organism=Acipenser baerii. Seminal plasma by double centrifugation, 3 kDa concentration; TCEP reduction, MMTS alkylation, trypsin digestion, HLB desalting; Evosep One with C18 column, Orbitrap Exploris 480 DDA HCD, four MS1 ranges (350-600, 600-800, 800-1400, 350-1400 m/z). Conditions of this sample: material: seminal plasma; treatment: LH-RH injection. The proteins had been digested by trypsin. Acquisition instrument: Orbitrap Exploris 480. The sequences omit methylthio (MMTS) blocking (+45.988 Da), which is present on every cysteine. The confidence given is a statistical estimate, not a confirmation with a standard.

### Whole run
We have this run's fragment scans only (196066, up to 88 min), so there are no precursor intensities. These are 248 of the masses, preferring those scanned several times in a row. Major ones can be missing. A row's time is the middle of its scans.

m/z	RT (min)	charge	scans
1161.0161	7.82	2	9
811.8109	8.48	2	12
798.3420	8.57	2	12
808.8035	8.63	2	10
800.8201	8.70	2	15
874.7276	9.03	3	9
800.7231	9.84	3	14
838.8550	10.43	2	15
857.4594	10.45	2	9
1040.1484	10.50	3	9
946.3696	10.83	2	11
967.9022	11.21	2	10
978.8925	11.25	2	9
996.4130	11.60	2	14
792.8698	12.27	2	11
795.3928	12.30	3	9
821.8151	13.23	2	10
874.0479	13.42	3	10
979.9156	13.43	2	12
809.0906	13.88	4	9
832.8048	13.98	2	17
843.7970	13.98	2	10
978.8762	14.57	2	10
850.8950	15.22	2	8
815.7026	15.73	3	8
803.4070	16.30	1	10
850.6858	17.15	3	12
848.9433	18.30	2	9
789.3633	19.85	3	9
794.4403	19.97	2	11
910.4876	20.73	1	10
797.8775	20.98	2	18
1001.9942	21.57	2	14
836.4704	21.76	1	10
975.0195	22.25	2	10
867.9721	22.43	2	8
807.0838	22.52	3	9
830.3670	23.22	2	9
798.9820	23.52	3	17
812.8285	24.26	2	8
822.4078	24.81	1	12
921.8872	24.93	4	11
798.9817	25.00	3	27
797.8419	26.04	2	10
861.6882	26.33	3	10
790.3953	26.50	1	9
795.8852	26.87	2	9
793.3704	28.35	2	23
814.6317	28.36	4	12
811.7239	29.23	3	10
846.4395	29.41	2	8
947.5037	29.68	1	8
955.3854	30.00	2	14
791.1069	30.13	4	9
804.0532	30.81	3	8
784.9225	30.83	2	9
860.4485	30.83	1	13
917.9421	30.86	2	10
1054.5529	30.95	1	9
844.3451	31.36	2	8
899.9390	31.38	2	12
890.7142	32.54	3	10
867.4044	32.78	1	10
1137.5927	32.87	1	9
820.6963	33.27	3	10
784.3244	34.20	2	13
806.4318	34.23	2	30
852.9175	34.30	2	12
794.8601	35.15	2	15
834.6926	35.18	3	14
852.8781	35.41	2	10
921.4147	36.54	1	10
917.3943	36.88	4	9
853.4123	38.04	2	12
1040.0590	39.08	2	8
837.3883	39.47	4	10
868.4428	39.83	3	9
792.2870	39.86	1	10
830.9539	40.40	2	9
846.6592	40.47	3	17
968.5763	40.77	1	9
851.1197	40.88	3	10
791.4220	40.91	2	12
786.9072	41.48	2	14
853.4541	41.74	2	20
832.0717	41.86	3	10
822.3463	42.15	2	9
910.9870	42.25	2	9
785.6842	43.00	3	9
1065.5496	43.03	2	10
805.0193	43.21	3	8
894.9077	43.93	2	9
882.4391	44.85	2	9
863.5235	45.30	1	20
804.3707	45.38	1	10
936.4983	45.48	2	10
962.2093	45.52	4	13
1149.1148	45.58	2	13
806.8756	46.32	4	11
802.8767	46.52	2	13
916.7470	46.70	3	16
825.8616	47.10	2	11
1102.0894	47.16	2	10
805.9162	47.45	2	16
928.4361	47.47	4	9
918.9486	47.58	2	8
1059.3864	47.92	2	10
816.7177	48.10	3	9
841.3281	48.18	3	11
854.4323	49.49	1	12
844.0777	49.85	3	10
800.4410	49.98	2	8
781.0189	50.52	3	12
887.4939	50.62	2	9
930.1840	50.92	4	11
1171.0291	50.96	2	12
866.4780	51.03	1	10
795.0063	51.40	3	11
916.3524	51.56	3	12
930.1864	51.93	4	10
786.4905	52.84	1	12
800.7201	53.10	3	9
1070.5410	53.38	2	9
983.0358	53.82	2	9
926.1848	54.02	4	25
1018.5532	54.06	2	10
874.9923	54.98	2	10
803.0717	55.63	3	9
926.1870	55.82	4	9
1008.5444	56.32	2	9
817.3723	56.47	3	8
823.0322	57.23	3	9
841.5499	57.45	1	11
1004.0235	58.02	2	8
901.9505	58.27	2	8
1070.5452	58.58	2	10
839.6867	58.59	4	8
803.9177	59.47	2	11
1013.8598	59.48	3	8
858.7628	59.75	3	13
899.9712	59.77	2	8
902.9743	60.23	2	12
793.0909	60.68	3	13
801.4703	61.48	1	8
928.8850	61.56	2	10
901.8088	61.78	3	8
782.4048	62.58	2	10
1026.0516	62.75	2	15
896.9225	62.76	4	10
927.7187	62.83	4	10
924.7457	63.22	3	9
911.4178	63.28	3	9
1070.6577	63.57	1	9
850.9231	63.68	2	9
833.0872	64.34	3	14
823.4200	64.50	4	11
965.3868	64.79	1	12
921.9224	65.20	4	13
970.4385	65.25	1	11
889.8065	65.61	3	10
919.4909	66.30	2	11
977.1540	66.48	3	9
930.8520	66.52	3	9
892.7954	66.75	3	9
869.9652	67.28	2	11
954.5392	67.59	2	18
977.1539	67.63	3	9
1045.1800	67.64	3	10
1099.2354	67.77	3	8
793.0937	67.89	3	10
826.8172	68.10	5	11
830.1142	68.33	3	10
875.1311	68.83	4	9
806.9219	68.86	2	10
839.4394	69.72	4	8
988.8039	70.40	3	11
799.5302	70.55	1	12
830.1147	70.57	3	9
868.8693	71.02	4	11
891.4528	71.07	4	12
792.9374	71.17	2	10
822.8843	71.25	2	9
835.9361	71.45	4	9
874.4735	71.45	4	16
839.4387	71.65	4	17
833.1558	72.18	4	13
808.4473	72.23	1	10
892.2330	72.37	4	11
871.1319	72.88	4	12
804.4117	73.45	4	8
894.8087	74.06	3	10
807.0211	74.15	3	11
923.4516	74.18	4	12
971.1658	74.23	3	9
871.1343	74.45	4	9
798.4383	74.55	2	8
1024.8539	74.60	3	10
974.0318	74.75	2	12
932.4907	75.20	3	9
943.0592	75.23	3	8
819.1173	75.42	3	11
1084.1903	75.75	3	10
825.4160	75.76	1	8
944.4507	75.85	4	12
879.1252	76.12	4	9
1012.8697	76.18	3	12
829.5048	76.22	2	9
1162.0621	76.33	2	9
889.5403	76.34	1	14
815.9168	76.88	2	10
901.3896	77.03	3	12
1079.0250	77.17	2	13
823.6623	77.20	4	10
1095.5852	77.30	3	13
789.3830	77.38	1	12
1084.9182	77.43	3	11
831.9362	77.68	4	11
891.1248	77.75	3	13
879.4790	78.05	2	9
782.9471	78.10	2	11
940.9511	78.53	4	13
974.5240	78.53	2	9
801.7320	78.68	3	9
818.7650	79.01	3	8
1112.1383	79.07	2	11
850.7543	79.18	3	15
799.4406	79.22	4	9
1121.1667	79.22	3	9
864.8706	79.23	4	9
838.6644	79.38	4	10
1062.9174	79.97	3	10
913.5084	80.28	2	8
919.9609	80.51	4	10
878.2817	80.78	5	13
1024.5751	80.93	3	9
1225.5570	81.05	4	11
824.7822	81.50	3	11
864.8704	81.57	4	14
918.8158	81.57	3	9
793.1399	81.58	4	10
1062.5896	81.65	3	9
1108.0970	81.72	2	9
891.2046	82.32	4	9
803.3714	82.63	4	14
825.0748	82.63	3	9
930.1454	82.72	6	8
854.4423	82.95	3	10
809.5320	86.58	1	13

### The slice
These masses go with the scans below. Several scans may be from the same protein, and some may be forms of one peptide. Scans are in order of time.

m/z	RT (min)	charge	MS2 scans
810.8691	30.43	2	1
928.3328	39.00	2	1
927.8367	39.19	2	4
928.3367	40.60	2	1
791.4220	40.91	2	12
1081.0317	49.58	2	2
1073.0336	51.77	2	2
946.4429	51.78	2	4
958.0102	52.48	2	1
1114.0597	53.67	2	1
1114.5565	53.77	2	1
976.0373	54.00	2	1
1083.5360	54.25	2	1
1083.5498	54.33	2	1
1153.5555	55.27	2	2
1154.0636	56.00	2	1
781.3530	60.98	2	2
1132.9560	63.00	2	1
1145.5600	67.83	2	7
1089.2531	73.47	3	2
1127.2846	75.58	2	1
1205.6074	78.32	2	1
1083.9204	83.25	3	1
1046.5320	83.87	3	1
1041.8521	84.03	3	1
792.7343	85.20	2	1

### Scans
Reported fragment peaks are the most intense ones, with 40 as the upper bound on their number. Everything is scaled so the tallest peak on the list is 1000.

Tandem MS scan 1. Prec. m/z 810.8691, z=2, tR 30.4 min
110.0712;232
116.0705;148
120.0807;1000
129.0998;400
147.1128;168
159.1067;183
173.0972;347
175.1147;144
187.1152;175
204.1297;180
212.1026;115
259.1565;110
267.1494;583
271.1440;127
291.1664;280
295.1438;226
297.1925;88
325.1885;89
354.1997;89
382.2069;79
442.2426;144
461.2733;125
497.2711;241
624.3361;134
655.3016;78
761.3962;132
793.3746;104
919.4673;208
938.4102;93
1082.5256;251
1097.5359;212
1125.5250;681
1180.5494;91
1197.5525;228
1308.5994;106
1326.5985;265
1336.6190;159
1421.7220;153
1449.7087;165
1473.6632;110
Candidate peptides:
#1 FFEDYGTHYAVSGK - 99%
Fragment matches: y1 147.1128, y3 291.1664, y5 461.2733, y6 624.3361, y7 761.3962, y9 919.4673, y10 1082.5256, y11 1197.5525, y12 1326.5985, y13 1473.6632, b2 295.1438, a2 267.1494, imm. H 110.0712, imm. F 120.0807

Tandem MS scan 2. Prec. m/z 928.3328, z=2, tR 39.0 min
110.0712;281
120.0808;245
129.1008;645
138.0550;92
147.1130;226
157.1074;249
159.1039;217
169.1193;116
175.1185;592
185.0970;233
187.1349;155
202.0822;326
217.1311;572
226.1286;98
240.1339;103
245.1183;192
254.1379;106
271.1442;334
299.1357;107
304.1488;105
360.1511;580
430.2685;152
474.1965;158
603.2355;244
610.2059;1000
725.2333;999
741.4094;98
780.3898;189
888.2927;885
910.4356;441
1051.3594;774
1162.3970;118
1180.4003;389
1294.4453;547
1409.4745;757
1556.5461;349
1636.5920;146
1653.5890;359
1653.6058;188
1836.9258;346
Candidate peptides:
#1 SNPFDNEYYN[Deamidated]GNCDR via the M+1 peak - 90%
Fragment matches: y1 175.1185, y5 610.2059, y6 725.2333, y7 888.2927, y8 1051.3594, y9 1180.4003, y10 1294.4453, y11 1409.4745, y12 1556.5461, y13 1653.5890, b2 202.0822, b3 299.1357, y1-H2O 157.1074, y9-H2O 1162.3970, int NPFD 474.1965, imm. F 120.0808

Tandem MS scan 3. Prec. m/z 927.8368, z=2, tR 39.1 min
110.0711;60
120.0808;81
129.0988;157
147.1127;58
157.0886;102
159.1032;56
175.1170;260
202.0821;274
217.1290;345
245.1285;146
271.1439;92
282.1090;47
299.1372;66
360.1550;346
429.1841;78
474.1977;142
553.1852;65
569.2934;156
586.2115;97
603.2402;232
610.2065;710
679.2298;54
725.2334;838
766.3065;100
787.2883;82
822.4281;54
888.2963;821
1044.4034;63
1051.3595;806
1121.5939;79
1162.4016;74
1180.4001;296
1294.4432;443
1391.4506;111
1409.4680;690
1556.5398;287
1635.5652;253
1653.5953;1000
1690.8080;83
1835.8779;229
Candidate peptides:
#1 SNPFDNEYYN[Deamidated]GNCDR - 99%
Fragment matches: y1 175.1170, y4 553.1852, y5 610.2065, y6 725.2334, y7 888.2963, y8 1051.3595, y9 1180.4001, y10 1294.4432, y11 1409.4680, y12 1556.5398, y13 1653.5953, b2 202.0821, b3 299.1372, y9-H2O 1162.4016, y11-H2O 1391.4506, b3-NH3 282.1090, b7-NH3 787.2883, int PF 245.1285, int PFD 360.1550, int NPFD 474.1977, int PFDNE 603.2402, int PFDNEY 766.3065, imm. F 120.0808

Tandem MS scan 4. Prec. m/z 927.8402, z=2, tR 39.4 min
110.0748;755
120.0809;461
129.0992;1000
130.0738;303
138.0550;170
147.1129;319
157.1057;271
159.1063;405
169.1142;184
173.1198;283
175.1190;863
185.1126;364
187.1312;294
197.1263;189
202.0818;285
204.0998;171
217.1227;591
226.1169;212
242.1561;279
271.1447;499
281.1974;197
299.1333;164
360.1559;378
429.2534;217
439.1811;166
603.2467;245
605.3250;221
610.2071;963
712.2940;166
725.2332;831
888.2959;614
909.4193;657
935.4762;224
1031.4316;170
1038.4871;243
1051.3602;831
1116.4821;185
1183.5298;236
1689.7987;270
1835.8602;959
The same precursor as scan 3 and at about the same time. Shared peaks include scan 3's b2, b3, y1, y5, y6, y7 and y8.
Candidate peptides:
#1 SNPFDNEYYN[Deamidated]GNCDR - 99%
Fragment matches: y1 175.1190, y5 610.2071, y6 725.2332, y7 888.2959, y8 1051.3602, b2 202.0818, b3 299.1333, int PFD 360.1559, imm. F 120.0809

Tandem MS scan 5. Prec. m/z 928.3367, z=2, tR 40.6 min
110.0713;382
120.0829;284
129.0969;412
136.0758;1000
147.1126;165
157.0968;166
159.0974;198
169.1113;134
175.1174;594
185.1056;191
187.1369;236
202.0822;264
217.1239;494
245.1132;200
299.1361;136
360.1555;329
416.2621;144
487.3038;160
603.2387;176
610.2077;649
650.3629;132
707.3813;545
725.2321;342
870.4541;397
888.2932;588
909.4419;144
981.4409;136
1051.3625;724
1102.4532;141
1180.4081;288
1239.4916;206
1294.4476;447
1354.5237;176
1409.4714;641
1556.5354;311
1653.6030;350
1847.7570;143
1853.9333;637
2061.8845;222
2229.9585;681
Candidate peptides:
#1 SNPFDNEYYN[Deamidated]GNCDR via the M+1 peak - 90%
Fragment matches: y1 175.1174, y5 610.2077, y6 725.2321, y7 888.2932, y8 1051.3625, y9 1180.4081, y10 1294.4476, y11 1409.4714, y12 1556.5354, y13 1653.6030, b2 202.0822, b3 299.1361, int PFD 360.1555, int PFDNE 603.2387, imm. F 120.0829, imm. Y 136.0758

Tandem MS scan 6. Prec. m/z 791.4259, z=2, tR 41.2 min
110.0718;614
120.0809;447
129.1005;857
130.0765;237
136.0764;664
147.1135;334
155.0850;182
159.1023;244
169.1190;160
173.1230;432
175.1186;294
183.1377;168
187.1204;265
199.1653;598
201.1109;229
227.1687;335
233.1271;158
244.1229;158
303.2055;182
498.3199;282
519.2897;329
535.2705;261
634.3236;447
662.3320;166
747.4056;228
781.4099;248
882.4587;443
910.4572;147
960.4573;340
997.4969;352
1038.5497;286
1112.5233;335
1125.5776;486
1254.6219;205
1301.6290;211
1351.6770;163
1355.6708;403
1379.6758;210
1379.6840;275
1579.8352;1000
Candidate peptides:
#1 ILTESGVTFVSTAEK - 99%
Fragment matches: y1 147.1135, y5 535.2705, y7 781.4099, y8 882.4587, y10 1038.5497, y11 1125.5776, y12 1254.6219, y13 1355.6708, imm. F 120.0809

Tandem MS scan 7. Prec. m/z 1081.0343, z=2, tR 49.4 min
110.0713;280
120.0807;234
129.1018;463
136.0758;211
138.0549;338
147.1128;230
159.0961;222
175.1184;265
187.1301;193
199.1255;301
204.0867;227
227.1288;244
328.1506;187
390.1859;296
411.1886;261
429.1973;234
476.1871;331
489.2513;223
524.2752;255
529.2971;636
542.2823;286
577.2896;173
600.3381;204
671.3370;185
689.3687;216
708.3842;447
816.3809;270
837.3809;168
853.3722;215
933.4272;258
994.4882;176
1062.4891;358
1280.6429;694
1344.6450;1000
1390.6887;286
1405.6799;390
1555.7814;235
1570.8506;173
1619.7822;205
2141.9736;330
Candidate peptides:
#1 TPETLFQPSNIGM[Oxidation]EAPGIDK - 90%
Fragment matches: y1 147.1128, y5 529.2971, y6 600.3381, y9 933.4272, y13 1344.6450, y15 1619.7822, b3 328.1506, b4 429.1973, b5 542.2823, y1-H2O 129.1018, y13-CH4SO 1280.6429, y15-CH4SO 1555.7814, b4-H2O 411.1886, b5-H2O 524.2752, b6-H2O 671.3370, imm. F 120.0807

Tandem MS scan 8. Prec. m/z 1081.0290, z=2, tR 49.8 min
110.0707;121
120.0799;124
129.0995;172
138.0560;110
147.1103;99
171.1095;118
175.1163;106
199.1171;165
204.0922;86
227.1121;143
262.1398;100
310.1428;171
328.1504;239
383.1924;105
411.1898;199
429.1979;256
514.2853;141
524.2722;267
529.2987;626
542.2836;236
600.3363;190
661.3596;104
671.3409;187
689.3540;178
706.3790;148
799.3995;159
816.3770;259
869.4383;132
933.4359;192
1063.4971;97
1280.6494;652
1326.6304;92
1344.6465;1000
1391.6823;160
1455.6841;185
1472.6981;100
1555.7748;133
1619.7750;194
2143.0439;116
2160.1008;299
Same precursor as scan 7 and at about the same time. Recurring here: that scan's b4, b5, y1, y5, y6, y9, y13 and y15.
Candidate peptides:
#1 TPETLFQPSNIGM[Oxidation]EAPGIDK - 99%
Fragment matches: y1 147.1103, y2 262.1398, y5 529.2987, y6 600.3363, y9 933.4359, y13 1344.6465, y14 1472.6981, y15 1619.7750, b3 328.1504, b4 429.1979, b5 542.2836, b6 689.3540, y9-CH4SO 869.4383, y13-CH4SO 1280.6494, y13-H2O 1326.6304, y14-NH3 1455.6841, y15-CH4SO 1555.7748, b3-H2O 310.1428, b4-H2O 411.1898, b5-H2O 524.2722, b6-H2O 671.3409, b7-H2O 799.3995, a5 514.2853, a6 661.3596, int PGID 383.1924, imm. F 120.0799

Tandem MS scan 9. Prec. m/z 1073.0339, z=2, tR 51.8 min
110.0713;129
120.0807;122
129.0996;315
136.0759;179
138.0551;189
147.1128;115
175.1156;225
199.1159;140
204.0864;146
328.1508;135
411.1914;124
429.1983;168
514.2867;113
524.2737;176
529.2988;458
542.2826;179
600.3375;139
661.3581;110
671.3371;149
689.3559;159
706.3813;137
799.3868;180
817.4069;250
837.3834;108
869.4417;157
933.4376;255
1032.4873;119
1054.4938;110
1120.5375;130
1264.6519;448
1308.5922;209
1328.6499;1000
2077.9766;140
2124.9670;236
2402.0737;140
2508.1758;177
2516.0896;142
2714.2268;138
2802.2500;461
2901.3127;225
Against scan 8, this peptide measures about 15.99 Da lighter. Shared peaks include scan 8's b3, b4, b5, b6, y1, y5 and y6. Shifted by that mass: that scan's y13 to 1328.6499.
Candidate peptides:
#1 TPETLFQPSNIGMEAPGIDK - 90%
Fragment matches: y1 147.1128, y5 529.2988, y6 600.3375, y13 1328.6499, b3 328.1508, b4 429.1983, b5 542.2826, b6 689.3559, b7 817.4069, b4-H2O 411.1914, b5-H2O 524.2737, b6-H2O 671.3371, a5 514.2867, a6 661.3581, imm. F 120.0807

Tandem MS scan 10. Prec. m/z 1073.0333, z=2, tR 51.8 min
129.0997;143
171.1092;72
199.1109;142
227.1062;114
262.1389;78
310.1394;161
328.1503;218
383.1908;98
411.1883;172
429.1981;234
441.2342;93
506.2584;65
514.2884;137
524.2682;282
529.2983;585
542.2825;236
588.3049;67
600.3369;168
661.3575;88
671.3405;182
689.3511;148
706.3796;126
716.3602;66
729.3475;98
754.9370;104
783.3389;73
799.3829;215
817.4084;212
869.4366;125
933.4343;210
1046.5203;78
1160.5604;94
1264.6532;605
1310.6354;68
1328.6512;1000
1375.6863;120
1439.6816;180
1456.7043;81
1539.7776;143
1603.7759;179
Same precursor as scan 9 and at about the same time. Shared peaks include that scan's b3, b4, b5, b6, b7, y5, y6 and y13.
Candidate peptides:
#1 TPETLFQPSNIGMEAPGIDK - 90%
Fragment matches: y2 262.1389, y5 529.2983, y6 600.3369, y13 1328.6512, y14 1456.7043, y15 1603.7759, b3 328.1503, b4 429.1981, b5 542.2825, b6 689.3511, b7 817.4084, y13-H2O 1310.6354, y14-NH3 1439.6816, b3-H2O 310.1394, b4-H2O 411.1883, b5-H2O 524.2682, b6-H2O 671.3405, a5 514.2884, a6 661.3575, int PGID 383.1908, int PETL 441.2342, int PETLF 588.3049, int PETLFQ 716.3602

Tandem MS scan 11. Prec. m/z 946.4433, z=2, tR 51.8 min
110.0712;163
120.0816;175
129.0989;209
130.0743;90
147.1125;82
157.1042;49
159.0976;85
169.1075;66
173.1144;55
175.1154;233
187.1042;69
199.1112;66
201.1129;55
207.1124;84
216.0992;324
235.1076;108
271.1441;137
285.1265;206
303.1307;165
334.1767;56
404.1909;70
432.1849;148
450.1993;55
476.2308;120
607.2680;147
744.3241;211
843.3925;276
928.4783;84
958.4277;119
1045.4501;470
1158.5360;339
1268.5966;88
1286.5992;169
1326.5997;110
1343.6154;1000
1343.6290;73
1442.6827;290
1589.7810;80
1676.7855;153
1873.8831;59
Candidate peptides:
#1 SQSFVGQISDVHMWDR - 75%
Fragment matches: y3 476.2308, y4 607.2680, y5 744.3241, y6 843.3925, y7 958.4277, y8 1045.4501, y9 1158.5360, y10 1286.5992, y11 1343.6154, y12 1442.6827, y13 1589.7810, y14 1676.7855, b2 216.0992, b3 303.1307, b4 450.1993, y11-NH3 1326.5997, b4-H2O 432.1849, b12-NH3 1268.5966, int SF-CO 207.1124, int SF 235.1076, int SFV 334.1767, imm. H 110.0712, imm. F 120.0816

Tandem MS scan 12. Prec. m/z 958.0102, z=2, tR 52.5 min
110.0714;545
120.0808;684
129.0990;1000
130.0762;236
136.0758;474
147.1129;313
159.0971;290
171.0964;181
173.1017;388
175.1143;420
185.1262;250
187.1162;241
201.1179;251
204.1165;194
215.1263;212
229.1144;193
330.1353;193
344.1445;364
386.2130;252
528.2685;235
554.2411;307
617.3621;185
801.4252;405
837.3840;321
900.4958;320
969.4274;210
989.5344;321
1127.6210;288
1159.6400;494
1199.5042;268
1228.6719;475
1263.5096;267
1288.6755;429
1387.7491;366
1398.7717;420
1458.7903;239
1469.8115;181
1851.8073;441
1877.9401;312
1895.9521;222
Candidate peptides:
#1 ATVSSAGLTNLVSSQLPNR - 90%
Fragment matches: y3 386.2130, y7 801.4252, y8 900.4958, y10 1127.6210, y11 1228.6719, y13 1398.7717, y14 1469.8115, b14 1288.6755

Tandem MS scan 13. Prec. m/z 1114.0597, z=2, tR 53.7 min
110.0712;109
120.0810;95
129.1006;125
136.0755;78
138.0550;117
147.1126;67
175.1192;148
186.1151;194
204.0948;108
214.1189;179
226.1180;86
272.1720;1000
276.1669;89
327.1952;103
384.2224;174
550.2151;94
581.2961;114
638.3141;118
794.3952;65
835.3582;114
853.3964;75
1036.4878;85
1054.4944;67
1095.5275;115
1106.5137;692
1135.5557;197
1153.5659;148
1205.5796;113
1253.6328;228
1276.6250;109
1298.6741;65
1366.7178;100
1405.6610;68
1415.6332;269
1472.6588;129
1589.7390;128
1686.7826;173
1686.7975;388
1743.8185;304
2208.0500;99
Candidate peptides:
#1 NVLGVGPPSEAVPFSTESADPR via the M+1 peak - 99%
Fragment matches: y1 175.1192, y2 272.1720, y10 1106.5137, y11 1205.5796, y12 1276.6250, y13 1405.6610, y15 1589.7390, y16 1686.7975, y17 1743.8185, b2 214.1189, b4 384.2224, int PPSEAV 581.2961, imm. F 120.0810

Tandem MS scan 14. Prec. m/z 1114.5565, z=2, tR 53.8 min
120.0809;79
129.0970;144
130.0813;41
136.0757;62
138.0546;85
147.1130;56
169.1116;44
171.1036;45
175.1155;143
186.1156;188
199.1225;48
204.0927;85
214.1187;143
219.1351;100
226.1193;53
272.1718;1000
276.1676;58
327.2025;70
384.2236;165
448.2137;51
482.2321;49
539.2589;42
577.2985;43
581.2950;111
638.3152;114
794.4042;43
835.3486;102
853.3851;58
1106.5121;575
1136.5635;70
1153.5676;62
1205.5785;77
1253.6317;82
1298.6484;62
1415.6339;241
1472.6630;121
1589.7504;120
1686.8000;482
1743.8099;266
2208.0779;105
Candidate peptides:
#1 NVLGVGPPSEAVPFSTESADPR via the M+2 peak - 90%
Fragment matches: y2 272.1718, y10 1106.5121, y11 1205.5785, y15 1589.7504, y16 1686.8000, y17 1743.8099, b2 214.1187, b3 327.2025, b4 384.2236, int PPSEAV 581.2950, imm. F 120.0809

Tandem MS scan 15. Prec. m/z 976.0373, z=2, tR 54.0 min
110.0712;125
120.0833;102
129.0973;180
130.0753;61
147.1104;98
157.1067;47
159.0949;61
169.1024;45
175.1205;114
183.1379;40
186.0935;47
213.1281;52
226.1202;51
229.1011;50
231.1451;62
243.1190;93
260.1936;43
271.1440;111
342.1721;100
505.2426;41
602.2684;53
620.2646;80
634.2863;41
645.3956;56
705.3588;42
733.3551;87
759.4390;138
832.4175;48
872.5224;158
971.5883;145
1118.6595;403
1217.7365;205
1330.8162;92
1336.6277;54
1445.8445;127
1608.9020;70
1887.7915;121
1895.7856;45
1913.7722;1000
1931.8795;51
Candidate peptides:
#1 VGGQYDLVFVINKQELK via the M+1 peak - 99%
Fragment matches: y1 147.1104, y2 260.1936, y5 645.3956, y6 759.4390, y7 872.5224, y8 971.5883, y9 1118.6595, y10 1217.7365, y11 1330.8162, y12 1445.8445, y13 1608.9020, b4 342.1721, b5 505.2426, b6 620.2646, b7 733.3551, b8 832.4175, b6-H2O 602.2684, a7 705.3588, imm. F 120.0833

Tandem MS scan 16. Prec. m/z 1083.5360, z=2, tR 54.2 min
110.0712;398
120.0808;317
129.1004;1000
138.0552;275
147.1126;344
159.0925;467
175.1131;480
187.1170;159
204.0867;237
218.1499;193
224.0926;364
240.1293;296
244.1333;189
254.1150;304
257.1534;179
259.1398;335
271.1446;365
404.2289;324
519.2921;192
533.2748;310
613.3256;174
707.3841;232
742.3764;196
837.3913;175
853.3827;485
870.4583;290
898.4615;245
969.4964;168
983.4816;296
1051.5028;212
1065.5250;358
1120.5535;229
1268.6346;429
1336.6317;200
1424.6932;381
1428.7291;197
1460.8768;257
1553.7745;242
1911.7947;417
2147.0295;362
Candidate peptides:
#1 KQINEEGVADVSSYIEWAK - 99%
Fragment matches: y1 147.1126, y2 218.1499, y3 404.2289, y4 533.2748, y8 983.4816, y11 1268.6346, y13 1424.6932, y14 1553.7745, b5 613.3256, b6 742.3764, b8 898.4615, b9 969.4964, y1-H2O 129.1004, y9-NH3 1065.5250, imm. W 159.0925

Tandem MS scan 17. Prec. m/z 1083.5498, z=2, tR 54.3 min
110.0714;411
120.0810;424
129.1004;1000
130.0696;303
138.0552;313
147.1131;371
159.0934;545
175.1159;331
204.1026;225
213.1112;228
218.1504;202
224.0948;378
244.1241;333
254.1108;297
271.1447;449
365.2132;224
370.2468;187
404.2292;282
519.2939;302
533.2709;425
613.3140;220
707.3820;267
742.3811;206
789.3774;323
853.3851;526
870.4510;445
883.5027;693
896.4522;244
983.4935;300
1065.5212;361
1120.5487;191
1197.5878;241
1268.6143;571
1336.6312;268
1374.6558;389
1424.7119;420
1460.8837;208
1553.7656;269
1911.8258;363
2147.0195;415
The same precursor as scan 16 and at about the same time. The peaks in common include that scan's y1, y2, y3, y4, y8, y11, y13 and y14.
Candidate peptides:
#1 KQINEEGVADVSSYIEWAK - 90%
Fragment matches: y1 147.1131, y2 218.1504, y3 404.2292, y4 533.2709, y7 896.4522, y8 983.4935, y10 1197.5878, y11 1268.6143, y13 1424.7119, y14 1553.7656, b3 370.2468, b6 742.3811, y9-NH3 1065.5212, imm. W 159.0934

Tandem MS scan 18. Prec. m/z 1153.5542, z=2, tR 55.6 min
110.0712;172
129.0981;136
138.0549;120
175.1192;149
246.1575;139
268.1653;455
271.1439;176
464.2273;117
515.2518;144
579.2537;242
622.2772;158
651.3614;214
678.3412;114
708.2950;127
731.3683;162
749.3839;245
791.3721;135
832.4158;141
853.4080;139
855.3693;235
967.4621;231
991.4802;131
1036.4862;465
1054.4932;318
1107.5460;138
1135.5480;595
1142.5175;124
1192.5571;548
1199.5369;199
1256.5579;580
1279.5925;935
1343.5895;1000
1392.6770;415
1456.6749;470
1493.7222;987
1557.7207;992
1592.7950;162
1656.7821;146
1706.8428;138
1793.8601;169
Candidate peptides:
#1 ATLYSNVTLSGGSSLFEGM[Oxidation]EAR - 99%
Fragment matches: y1 175.1192, y2 246.1575, y5 579.2537, y6 708.2950, y7 855.3693, y10 1142.5175, y11 1199.5369, y12 1256.5579, y13 1343.5895, y14 1456.6749, y15 1557.7207, y16 1656.7821, b7 749.3839, y7-CH4SO 791.3721, y9-CH4SO 991.4802, y12-CH4SO 1192.5571, y13-CH4SO 1279.5925, y14-CH4SO 1392.6770, y15-CH4SO 1493.7222, y16-CH4SO 1592.7950, y17-CH4SO 1706.8428, y18-CH4SO 1793.8601, b3-H2O 268.1653, b7-H2O 731.3683, b8-H2O 832.4158

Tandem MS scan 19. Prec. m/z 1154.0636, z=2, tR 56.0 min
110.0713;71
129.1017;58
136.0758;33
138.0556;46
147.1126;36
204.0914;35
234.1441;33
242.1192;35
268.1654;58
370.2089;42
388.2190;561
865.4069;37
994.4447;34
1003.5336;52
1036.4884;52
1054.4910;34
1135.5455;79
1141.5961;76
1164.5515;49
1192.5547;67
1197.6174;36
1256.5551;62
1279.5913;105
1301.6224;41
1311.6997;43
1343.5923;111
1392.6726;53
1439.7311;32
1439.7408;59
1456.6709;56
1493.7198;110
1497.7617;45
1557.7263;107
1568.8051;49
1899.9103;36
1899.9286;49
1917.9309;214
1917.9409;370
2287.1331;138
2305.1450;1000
Candidate peptides:
#1 ATLYSNVTLSGGSSLFEGM[Oxidation]EAR via the M+1 peak - 55%
Fragment matches: y12 1256.5551, y13 1343.5923, y14 1456.6709, y15 1557.7263, y11-CH4SO 1135.5455, y12-CH4SO 1192.5547, y13-CH4SO 1279.5913, y14-CH4SO 1392.6726, y15-CH4SO 1493.7198, b3-H2O 268.1654, imm. Y 136.0758

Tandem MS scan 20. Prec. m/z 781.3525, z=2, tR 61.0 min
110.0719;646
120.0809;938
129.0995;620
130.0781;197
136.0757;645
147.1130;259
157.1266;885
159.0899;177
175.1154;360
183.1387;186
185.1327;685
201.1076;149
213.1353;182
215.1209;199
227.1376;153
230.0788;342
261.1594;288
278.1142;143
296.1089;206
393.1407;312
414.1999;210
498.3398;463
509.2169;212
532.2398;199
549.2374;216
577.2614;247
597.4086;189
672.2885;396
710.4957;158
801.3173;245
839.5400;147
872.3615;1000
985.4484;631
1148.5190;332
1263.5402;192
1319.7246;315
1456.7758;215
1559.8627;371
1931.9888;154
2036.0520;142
Candidate peptides:
#1 ALNDYIAEYNVCK - 99%
Fragment matches: y1 147.1130, y2 296.1089, y4 509.2169, y5 672.2885, y6 801.3173, y7 872.3615, y8 985.4484, y9 1148.5190, y10 1263.5402, b4 414.1999, b5 577.2614, int NDY 393.1407, imm. Y 136.0757

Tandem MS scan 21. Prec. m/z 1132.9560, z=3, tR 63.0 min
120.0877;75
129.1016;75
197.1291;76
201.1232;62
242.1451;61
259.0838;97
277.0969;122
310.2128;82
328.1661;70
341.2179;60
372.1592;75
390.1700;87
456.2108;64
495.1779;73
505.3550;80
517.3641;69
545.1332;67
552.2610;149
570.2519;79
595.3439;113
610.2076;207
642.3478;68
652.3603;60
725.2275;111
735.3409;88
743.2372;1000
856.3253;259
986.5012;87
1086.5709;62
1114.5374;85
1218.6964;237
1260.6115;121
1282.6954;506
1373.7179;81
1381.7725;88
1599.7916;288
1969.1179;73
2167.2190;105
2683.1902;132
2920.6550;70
Candidate peptides:
#1 SLSDAPVLIETTPTPIYTLVPVTM[Oxidation]QHANIKK via the M+3 peak - 55%
Fragment matches: y9 1086.5709, y11 1282.6954, y12 1381.7725, y17 1969.1179, y19 2167.2190, y26 2920.6550, b2 201.1232, y1-H2O 129.1016, y11-CH4SO 1218.6964, b5-H2O 456.2108

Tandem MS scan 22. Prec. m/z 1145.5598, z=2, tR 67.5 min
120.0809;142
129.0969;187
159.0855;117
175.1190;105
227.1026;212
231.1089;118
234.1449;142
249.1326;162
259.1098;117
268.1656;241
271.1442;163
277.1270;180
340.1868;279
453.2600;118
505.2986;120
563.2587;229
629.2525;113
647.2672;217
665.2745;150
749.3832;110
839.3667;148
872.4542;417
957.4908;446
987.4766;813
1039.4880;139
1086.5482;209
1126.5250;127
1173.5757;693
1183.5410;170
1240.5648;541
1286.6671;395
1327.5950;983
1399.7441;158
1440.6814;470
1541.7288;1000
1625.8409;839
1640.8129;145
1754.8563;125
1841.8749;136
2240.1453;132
Against scan 18, this peptide measures about 15.99 Da lighter. Shared peaks include scan 18's b7 and y1. Shifted by that mass: that scan's y5 to 563.2587, y7 to 839.3667, y10 to 1126.5250, y11 to 1183.5410, y12 to 1240.5648.
Candidate peptides:
#1 ATLYSNVTLSGGSSLFEGMEAR - 99%
Fragment matches: y1 175.1190, y5 563.2587, y7 839.3667, y9 1039.4880, y10 1126.5250, y11 1183.5410, y12 1240.5648, y13 1327.5950, y14 1440.6814, y15 1541.7288, y18 1841.8749, b7 749.3832, b3-H2O 268.1656, imm. F 120.0809

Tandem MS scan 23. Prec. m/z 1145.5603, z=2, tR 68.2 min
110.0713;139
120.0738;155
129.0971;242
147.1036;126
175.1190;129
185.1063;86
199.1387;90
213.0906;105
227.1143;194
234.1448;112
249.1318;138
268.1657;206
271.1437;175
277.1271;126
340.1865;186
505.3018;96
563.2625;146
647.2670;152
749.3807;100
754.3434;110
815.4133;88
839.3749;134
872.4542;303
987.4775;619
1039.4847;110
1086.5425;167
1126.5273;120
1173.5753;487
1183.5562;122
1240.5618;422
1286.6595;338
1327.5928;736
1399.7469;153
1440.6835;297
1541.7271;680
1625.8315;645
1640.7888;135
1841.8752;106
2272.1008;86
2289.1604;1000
The same precursor as scan 22. Recurring here: that scan's y9, y10, y11, y12, y13, y14, y15 and y18.
Candidate peptides:
#1 ATLYSNVTLSGGSSLFEGMEAR - 99%
Fragment matches: y1 175.1190, y5 563.2625, y7 839.3749, y9 1039.4847, y10 1126.5273, y11 1183.5562, y12 1240.5618, y13 1327.5928, y14 1440.6835, y15 1541.7271, y16 1640.7888, y18 1841.8752, b7 749.3807, b3-H2O 268.1657

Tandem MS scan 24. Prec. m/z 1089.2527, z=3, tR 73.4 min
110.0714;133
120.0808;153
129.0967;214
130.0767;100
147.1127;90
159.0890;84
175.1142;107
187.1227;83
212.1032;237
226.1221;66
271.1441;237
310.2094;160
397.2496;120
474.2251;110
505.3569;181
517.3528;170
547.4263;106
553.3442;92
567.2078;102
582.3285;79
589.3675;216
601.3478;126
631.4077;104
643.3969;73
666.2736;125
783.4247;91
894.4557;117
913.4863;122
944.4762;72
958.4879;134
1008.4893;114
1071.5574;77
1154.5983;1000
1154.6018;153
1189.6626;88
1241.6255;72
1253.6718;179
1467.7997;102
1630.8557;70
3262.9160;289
Candidate peptides:
#1 SLSDAPVLIETTPTPIYTLVPVTM[Oxidation]QHANIK - 90%
Fragment matches: y1 147.1127, y5 582.3285, y8 958.4879, y10 1154.5983, y11 1253.6718, y13 1467.7997, y14 1630.8557, b5 474.2251, b8 783.4247, y11-CH4SO 1189.6626, imm. H 110.0714

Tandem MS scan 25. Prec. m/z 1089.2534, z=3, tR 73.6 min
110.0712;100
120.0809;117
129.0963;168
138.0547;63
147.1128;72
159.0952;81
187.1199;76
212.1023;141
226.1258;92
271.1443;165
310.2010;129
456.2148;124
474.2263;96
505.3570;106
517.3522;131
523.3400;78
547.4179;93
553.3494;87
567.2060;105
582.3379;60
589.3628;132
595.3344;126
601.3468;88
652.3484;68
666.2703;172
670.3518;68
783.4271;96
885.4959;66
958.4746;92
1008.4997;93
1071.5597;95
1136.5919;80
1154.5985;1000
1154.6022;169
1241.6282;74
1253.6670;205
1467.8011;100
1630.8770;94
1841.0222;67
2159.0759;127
Same precursor as scan 24 and at about the same time. The peaks in common include that scan's b8, y1, y5, y8, y10, y11, y13 and y14.
Candidate peptides:
#1 SLSDAPVLIETTPTPIYTLVPVTM[Oxidation]QHANIK - 90%
Fragment matches: y1 147.1128, y5 582.3379, y8 958.4746, y10 1154.5985, y11 1253.6670, y13 1467.8011, y14 1630.8770, y16 1841.0222, b5 474.2263, b7 670.3518, b8 783.4271, y10-H2O 1136.5919, b5-H2O 456.2148, imm. H 110.0712

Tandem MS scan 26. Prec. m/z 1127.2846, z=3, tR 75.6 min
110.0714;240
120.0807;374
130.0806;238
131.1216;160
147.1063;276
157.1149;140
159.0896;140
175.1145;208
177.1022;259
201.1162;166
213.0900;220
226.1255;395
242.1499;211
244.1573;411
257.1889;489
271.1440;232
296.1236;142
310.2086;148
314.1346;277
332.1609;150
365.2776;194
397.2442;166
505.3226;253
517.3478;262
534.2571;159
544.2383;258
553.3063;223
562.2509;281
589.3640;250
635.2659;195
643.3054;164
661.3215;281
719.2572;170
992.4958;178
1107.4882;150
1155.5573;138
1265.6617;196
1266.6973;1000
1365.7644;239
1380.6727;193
Candidate peptides:
#1 SLSDAPVLIETTPTPIYTLVPVTMQHANIKK via the M+2 peak - 50%
Fragment matches: y11 1266.6973, y12 1365.7644, imm. H 110.0714

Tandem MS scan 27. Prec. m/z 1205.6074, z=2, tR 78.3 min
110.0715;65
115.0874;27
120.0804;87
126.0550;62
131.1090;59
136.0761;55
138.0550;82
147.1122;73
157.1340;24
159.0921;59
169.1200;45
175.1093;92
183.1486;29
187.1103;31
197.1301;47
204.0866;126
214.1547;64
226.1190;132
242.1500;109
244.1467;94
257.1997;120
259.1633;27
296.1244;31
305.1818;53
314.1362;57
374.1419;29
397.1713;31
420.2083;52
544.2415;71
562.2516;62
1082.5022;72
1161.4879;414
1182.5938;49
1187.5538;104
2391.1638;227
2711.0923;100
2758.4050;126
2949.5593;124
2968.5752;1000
Candidate peptides: not identified

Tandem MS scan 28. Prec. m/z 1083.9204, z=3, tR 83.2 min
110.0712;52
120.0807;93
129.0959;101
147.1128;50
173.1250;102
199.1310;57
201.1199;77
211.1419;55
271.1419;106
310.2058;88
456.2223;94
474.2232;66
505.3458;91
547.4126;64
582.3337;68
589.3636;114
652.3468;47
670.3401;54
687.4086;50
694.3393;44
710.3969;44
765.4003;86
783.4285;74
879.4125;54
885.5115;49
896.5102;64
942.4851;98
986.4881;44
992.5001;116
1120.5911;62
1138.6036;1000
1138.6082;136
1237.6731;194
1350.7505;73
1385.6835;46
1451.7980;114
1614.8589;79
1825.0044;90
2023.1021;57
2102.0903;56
Relative to scan 24, this peptide measures about 16.00 Da lighter. The peaks in common include that scan's b5, b8, y1 and y5. Shifted by that mass: that scan's y8 to 942.4851, y10 to 1138.6036, y11 to 1237.6731, y13 to 1451.7980, y14 to 1614.8589.
Candidate peptides:
#1 SLSDAPVLIETTPTPIYTLVPVTMQHANIK - 99%
Fragment matches: y1 147.1128, y5 582.3337, y6 710.3969, y8 942.4851, y10 1138.6036, y11 1237.6731, y12 1350.7505, y13 1451.7980, y14 1614.8589, y16 1825.0044, y18 2023.1021, b2 201.1199, b5 474.2232, b7 670.3401, b8 783.4285, b9 896.5102, y10-H2O 1120.5911, b8-H2O 765.4003, a2 173.1250, int PI 211.1419, int PIYTLV 687.4086, imm. H 110.0712

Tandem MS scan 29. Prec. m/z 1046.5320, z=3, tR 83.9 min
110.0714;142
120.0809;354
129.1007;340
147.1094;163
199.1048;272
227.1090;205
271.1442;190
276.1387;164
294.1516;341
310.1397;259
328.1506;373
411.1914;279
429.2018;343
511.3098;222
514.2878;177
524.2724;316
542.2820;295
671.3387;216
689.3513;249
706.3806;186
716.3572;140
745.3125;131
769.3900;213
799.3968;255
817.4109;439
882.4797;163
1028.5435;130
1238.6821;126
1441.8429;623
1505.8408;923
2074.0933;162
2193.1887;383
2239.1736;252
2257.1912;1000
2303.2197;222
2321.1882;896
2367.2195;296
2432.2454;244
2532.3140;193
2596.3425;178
Candidate peptides:
#1 TPETLFQPSNIGM[Oxidation]EAPGIDKLLFNTIM[Oxidation]K - 30%
Fragment matches: y2 294.1516, y6 769.3900, y7 882.4797, y10 1238.6821, y13 1505.8408, y21 2321.1882, b3 328.1506, b4 429.2018, b5 542.2820, b6 689.3513, b7 817.4109, y1-H2O 129.1007, y2-H2O 276.1387, y13-CH4SO 1441.8429, y21-CH4SO 2257.1912, y23-CH4SO 2532.3140, b3-H2O 310.1397, b4-H2O 411.1914, b5-H2O 524.2724, b6-H2O 671.3387, b7-H2O 799.3968, a5 514.2878, int PETLFQ 716.3572, imm. F 120.0809

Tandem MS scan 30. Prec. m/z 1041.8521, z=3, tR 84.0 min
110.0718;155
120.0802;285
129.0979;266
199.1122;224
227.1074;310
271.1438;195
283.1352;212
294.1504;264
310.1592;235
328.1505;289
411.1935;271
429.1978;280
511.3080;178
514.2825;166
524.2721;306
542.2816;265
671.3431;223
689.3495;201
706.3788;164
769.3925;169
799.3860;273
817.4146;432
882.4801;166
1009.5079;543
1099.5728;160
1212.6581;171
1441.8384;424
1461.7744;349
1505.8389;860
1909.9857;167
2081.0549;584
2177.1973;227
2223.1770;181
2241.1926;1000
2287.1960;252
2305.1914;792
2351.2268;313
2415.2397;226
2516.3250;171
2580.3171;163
Candidate peptides:
#1 TPETLFQPSN[Deamidated]IGMEAPGIDKLLFNTIM[Oxidation]K via the M+1 peak - 60%
#2 TPETLFQ[Deamidated]PSNIGMEAPGIDKLLFNTIM[Oxidation]K via the M+1 peak - 20%
Fragment matches for the leading candidate: y2 294.1504, y6 769.3925, y7 882.4801, y13 1505.8389, b3 328.1505, b4 429.1978, b5 542.2816, b6 689.3495, b7 817.4146, y13-CH4SO 1441.8384, b5-H2O 524.2721, b6-H2O 671.3431, imm. F 120.0802

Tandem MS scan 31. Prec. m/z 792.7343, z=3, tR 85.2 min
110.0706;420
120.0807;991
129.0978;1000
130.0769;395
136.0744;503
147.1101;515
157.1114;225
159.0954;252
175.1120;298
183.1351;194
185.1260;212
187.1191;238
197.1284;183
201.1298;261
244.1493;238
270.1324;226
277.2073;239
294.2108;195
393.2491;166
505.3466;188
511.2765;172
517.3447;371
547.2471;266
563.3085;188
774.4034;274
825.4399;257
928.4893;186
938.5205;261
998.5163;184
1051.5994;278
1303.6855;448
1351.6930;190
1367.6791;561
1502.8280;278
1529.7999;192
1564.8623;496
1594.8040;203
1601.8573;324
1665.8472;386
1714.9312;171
Candidate peptides:
#1 RPWNVATLLYETFADESFSK via the M+2 peak - 35%
Fragment matches: y1 147.1101, b7 825.4399, b8 938.5205, b9 1051.5994, imm. F 120.0807, imm. Y 136.0744

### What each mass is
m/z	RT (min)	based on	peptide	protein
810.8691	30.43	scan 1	FFEDYGTHYAVSGK	Complement component C9 (A0A444U2P1)
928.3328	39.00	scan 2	SNPFDNEYYN[Deamidated]GNCDR via the M+1 peak	Complement component C9 (A0A444U2P1)
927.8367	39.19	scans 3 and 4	SNPFDNEYYN[Deamidated]GNCDR	Complement component C9 (A0A444U2P1)
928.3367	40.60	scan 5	SNPFDNEYYN[Deamidated]GNCDR via the M+1 peak	Complement component C9 (A0A444U2P1)
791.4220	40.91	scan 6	ILTESGVTFVSTAEK	ACT6
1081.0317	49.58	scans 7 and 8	TPETLFQPSNIGM[Oxidation]EAPGIDK	ACT6
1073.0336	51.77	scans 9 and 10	TPETLFQPSNIGMEAPGIDK	ACT6
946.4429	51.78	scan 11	SQSFVGQISDVHMWDR (uncertain)	-
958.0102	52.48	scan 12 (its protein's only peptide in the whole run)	ATVSSAGLTNLVSSQLPNR	Protein S100-A11-like (A0AAD8CSQ9) (rests on one peptide)
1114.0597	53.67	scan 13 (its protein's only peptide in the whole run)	NVLGVGPPSEAVPFSTESADPR via the M+1 peak	ABI3BP (rests on one peptide)
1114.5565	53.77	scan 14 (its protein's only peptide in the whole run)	NVLGVGPPSEAVPFSTESADPR via the M+2 peak	ABI3BP (rests on one peptide)
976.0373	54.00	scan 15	VGGQYDLVFVINKQELK via the M+1 peak	Complement component C9 (A0A444U2P1)
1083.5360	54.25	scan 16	KQINEEGVADVSSYIEWAK	Complement component C9 (A0A444U2P1)
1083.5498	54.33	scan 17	KQINEEGVADVSSYIEWAK	Complement component C9 (A0A444U2P1)
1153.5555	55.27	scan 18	ATLYSNVTLSGGSSLFEGM[Oxidation]EAR	ACT6
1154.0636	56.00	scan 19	ATLYSNVTLSGGSSLFEGM[Oxidation]EAR via the M+1 peak (uncertain)	ACT6, if the peptide is right
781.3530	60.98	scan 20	ALNDYIAEYNVCK	Complement component C9 (A0A444U2P1)
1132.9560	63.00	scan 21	SLSDAPVLIETTPTPIYTLVPVTM[Oxidation]QHANIKK via the M+3 peak (uncertain)	Complement component C9 (A0A444U2P1), if the peptide is right
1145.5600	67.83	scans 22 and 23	ATLYSNVTLSGGSSLFEGMEAR	ACT6
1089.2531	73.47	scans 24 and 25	SLSDAPVLIETTPTPIYTLVPVTM[Oxidation]QHANIK	Complement component C9 (A0A444U2P1)
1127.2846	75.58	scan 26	SLSDAPVLIETTPTPIYTLVPVTMQHANIKK via the M+2 peak (uncertain)	Complement component C9 (A0A444U2P1), if the peptide is right
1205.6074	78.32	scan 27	no label	-
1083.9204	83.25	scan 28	SLSDAPVLIETTPTPIYTLVPVTMQHANIK	Complement component C9 (A0A444U2P1)
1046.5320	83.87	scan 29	TPETLFQPSNIGM[Oxidation]EAPGIDKLLFNTIM[Oxidation]K (only a guess)	ACT6, if the peptide is right
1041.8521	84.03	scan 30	TPETLFQPSN[Deamidated]IGMEAPGIDKLLFNTIM[Oxidation]K via the M+1 peak (uncertain)	ACT6, if the peptide is right
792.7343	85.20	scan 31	RPWNVATLLYETFADESFSK via the M+2 peak (only a guess)	Complement component C9 (A0A444U2P1), if the peptide is right

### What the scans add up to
- Scans 1, 2, 3, 4, 5, 15, 16, 17, 20, 24, 25 and 28: 6 peptides of Complement component C9 (EOD39_8751, A0A444U2P1, Acipenser ruthenus). These scans cover residues 226-240, 386-416, 491-539 and 546-558 of its 648 residues. Scans 21, 26 and 31 may belong here too.
- Scans 6, 7, 8, 9, 10, 18, 22 and 23: 3 peptides of Actin-85C-like (ACT6, A0AAD8G3F3, Acipenser oxyrinchus). These scans cover residues 192-206, 255-274 and 289-310 of its 373 residues. Scans 19, 29 and 30 may belong here too.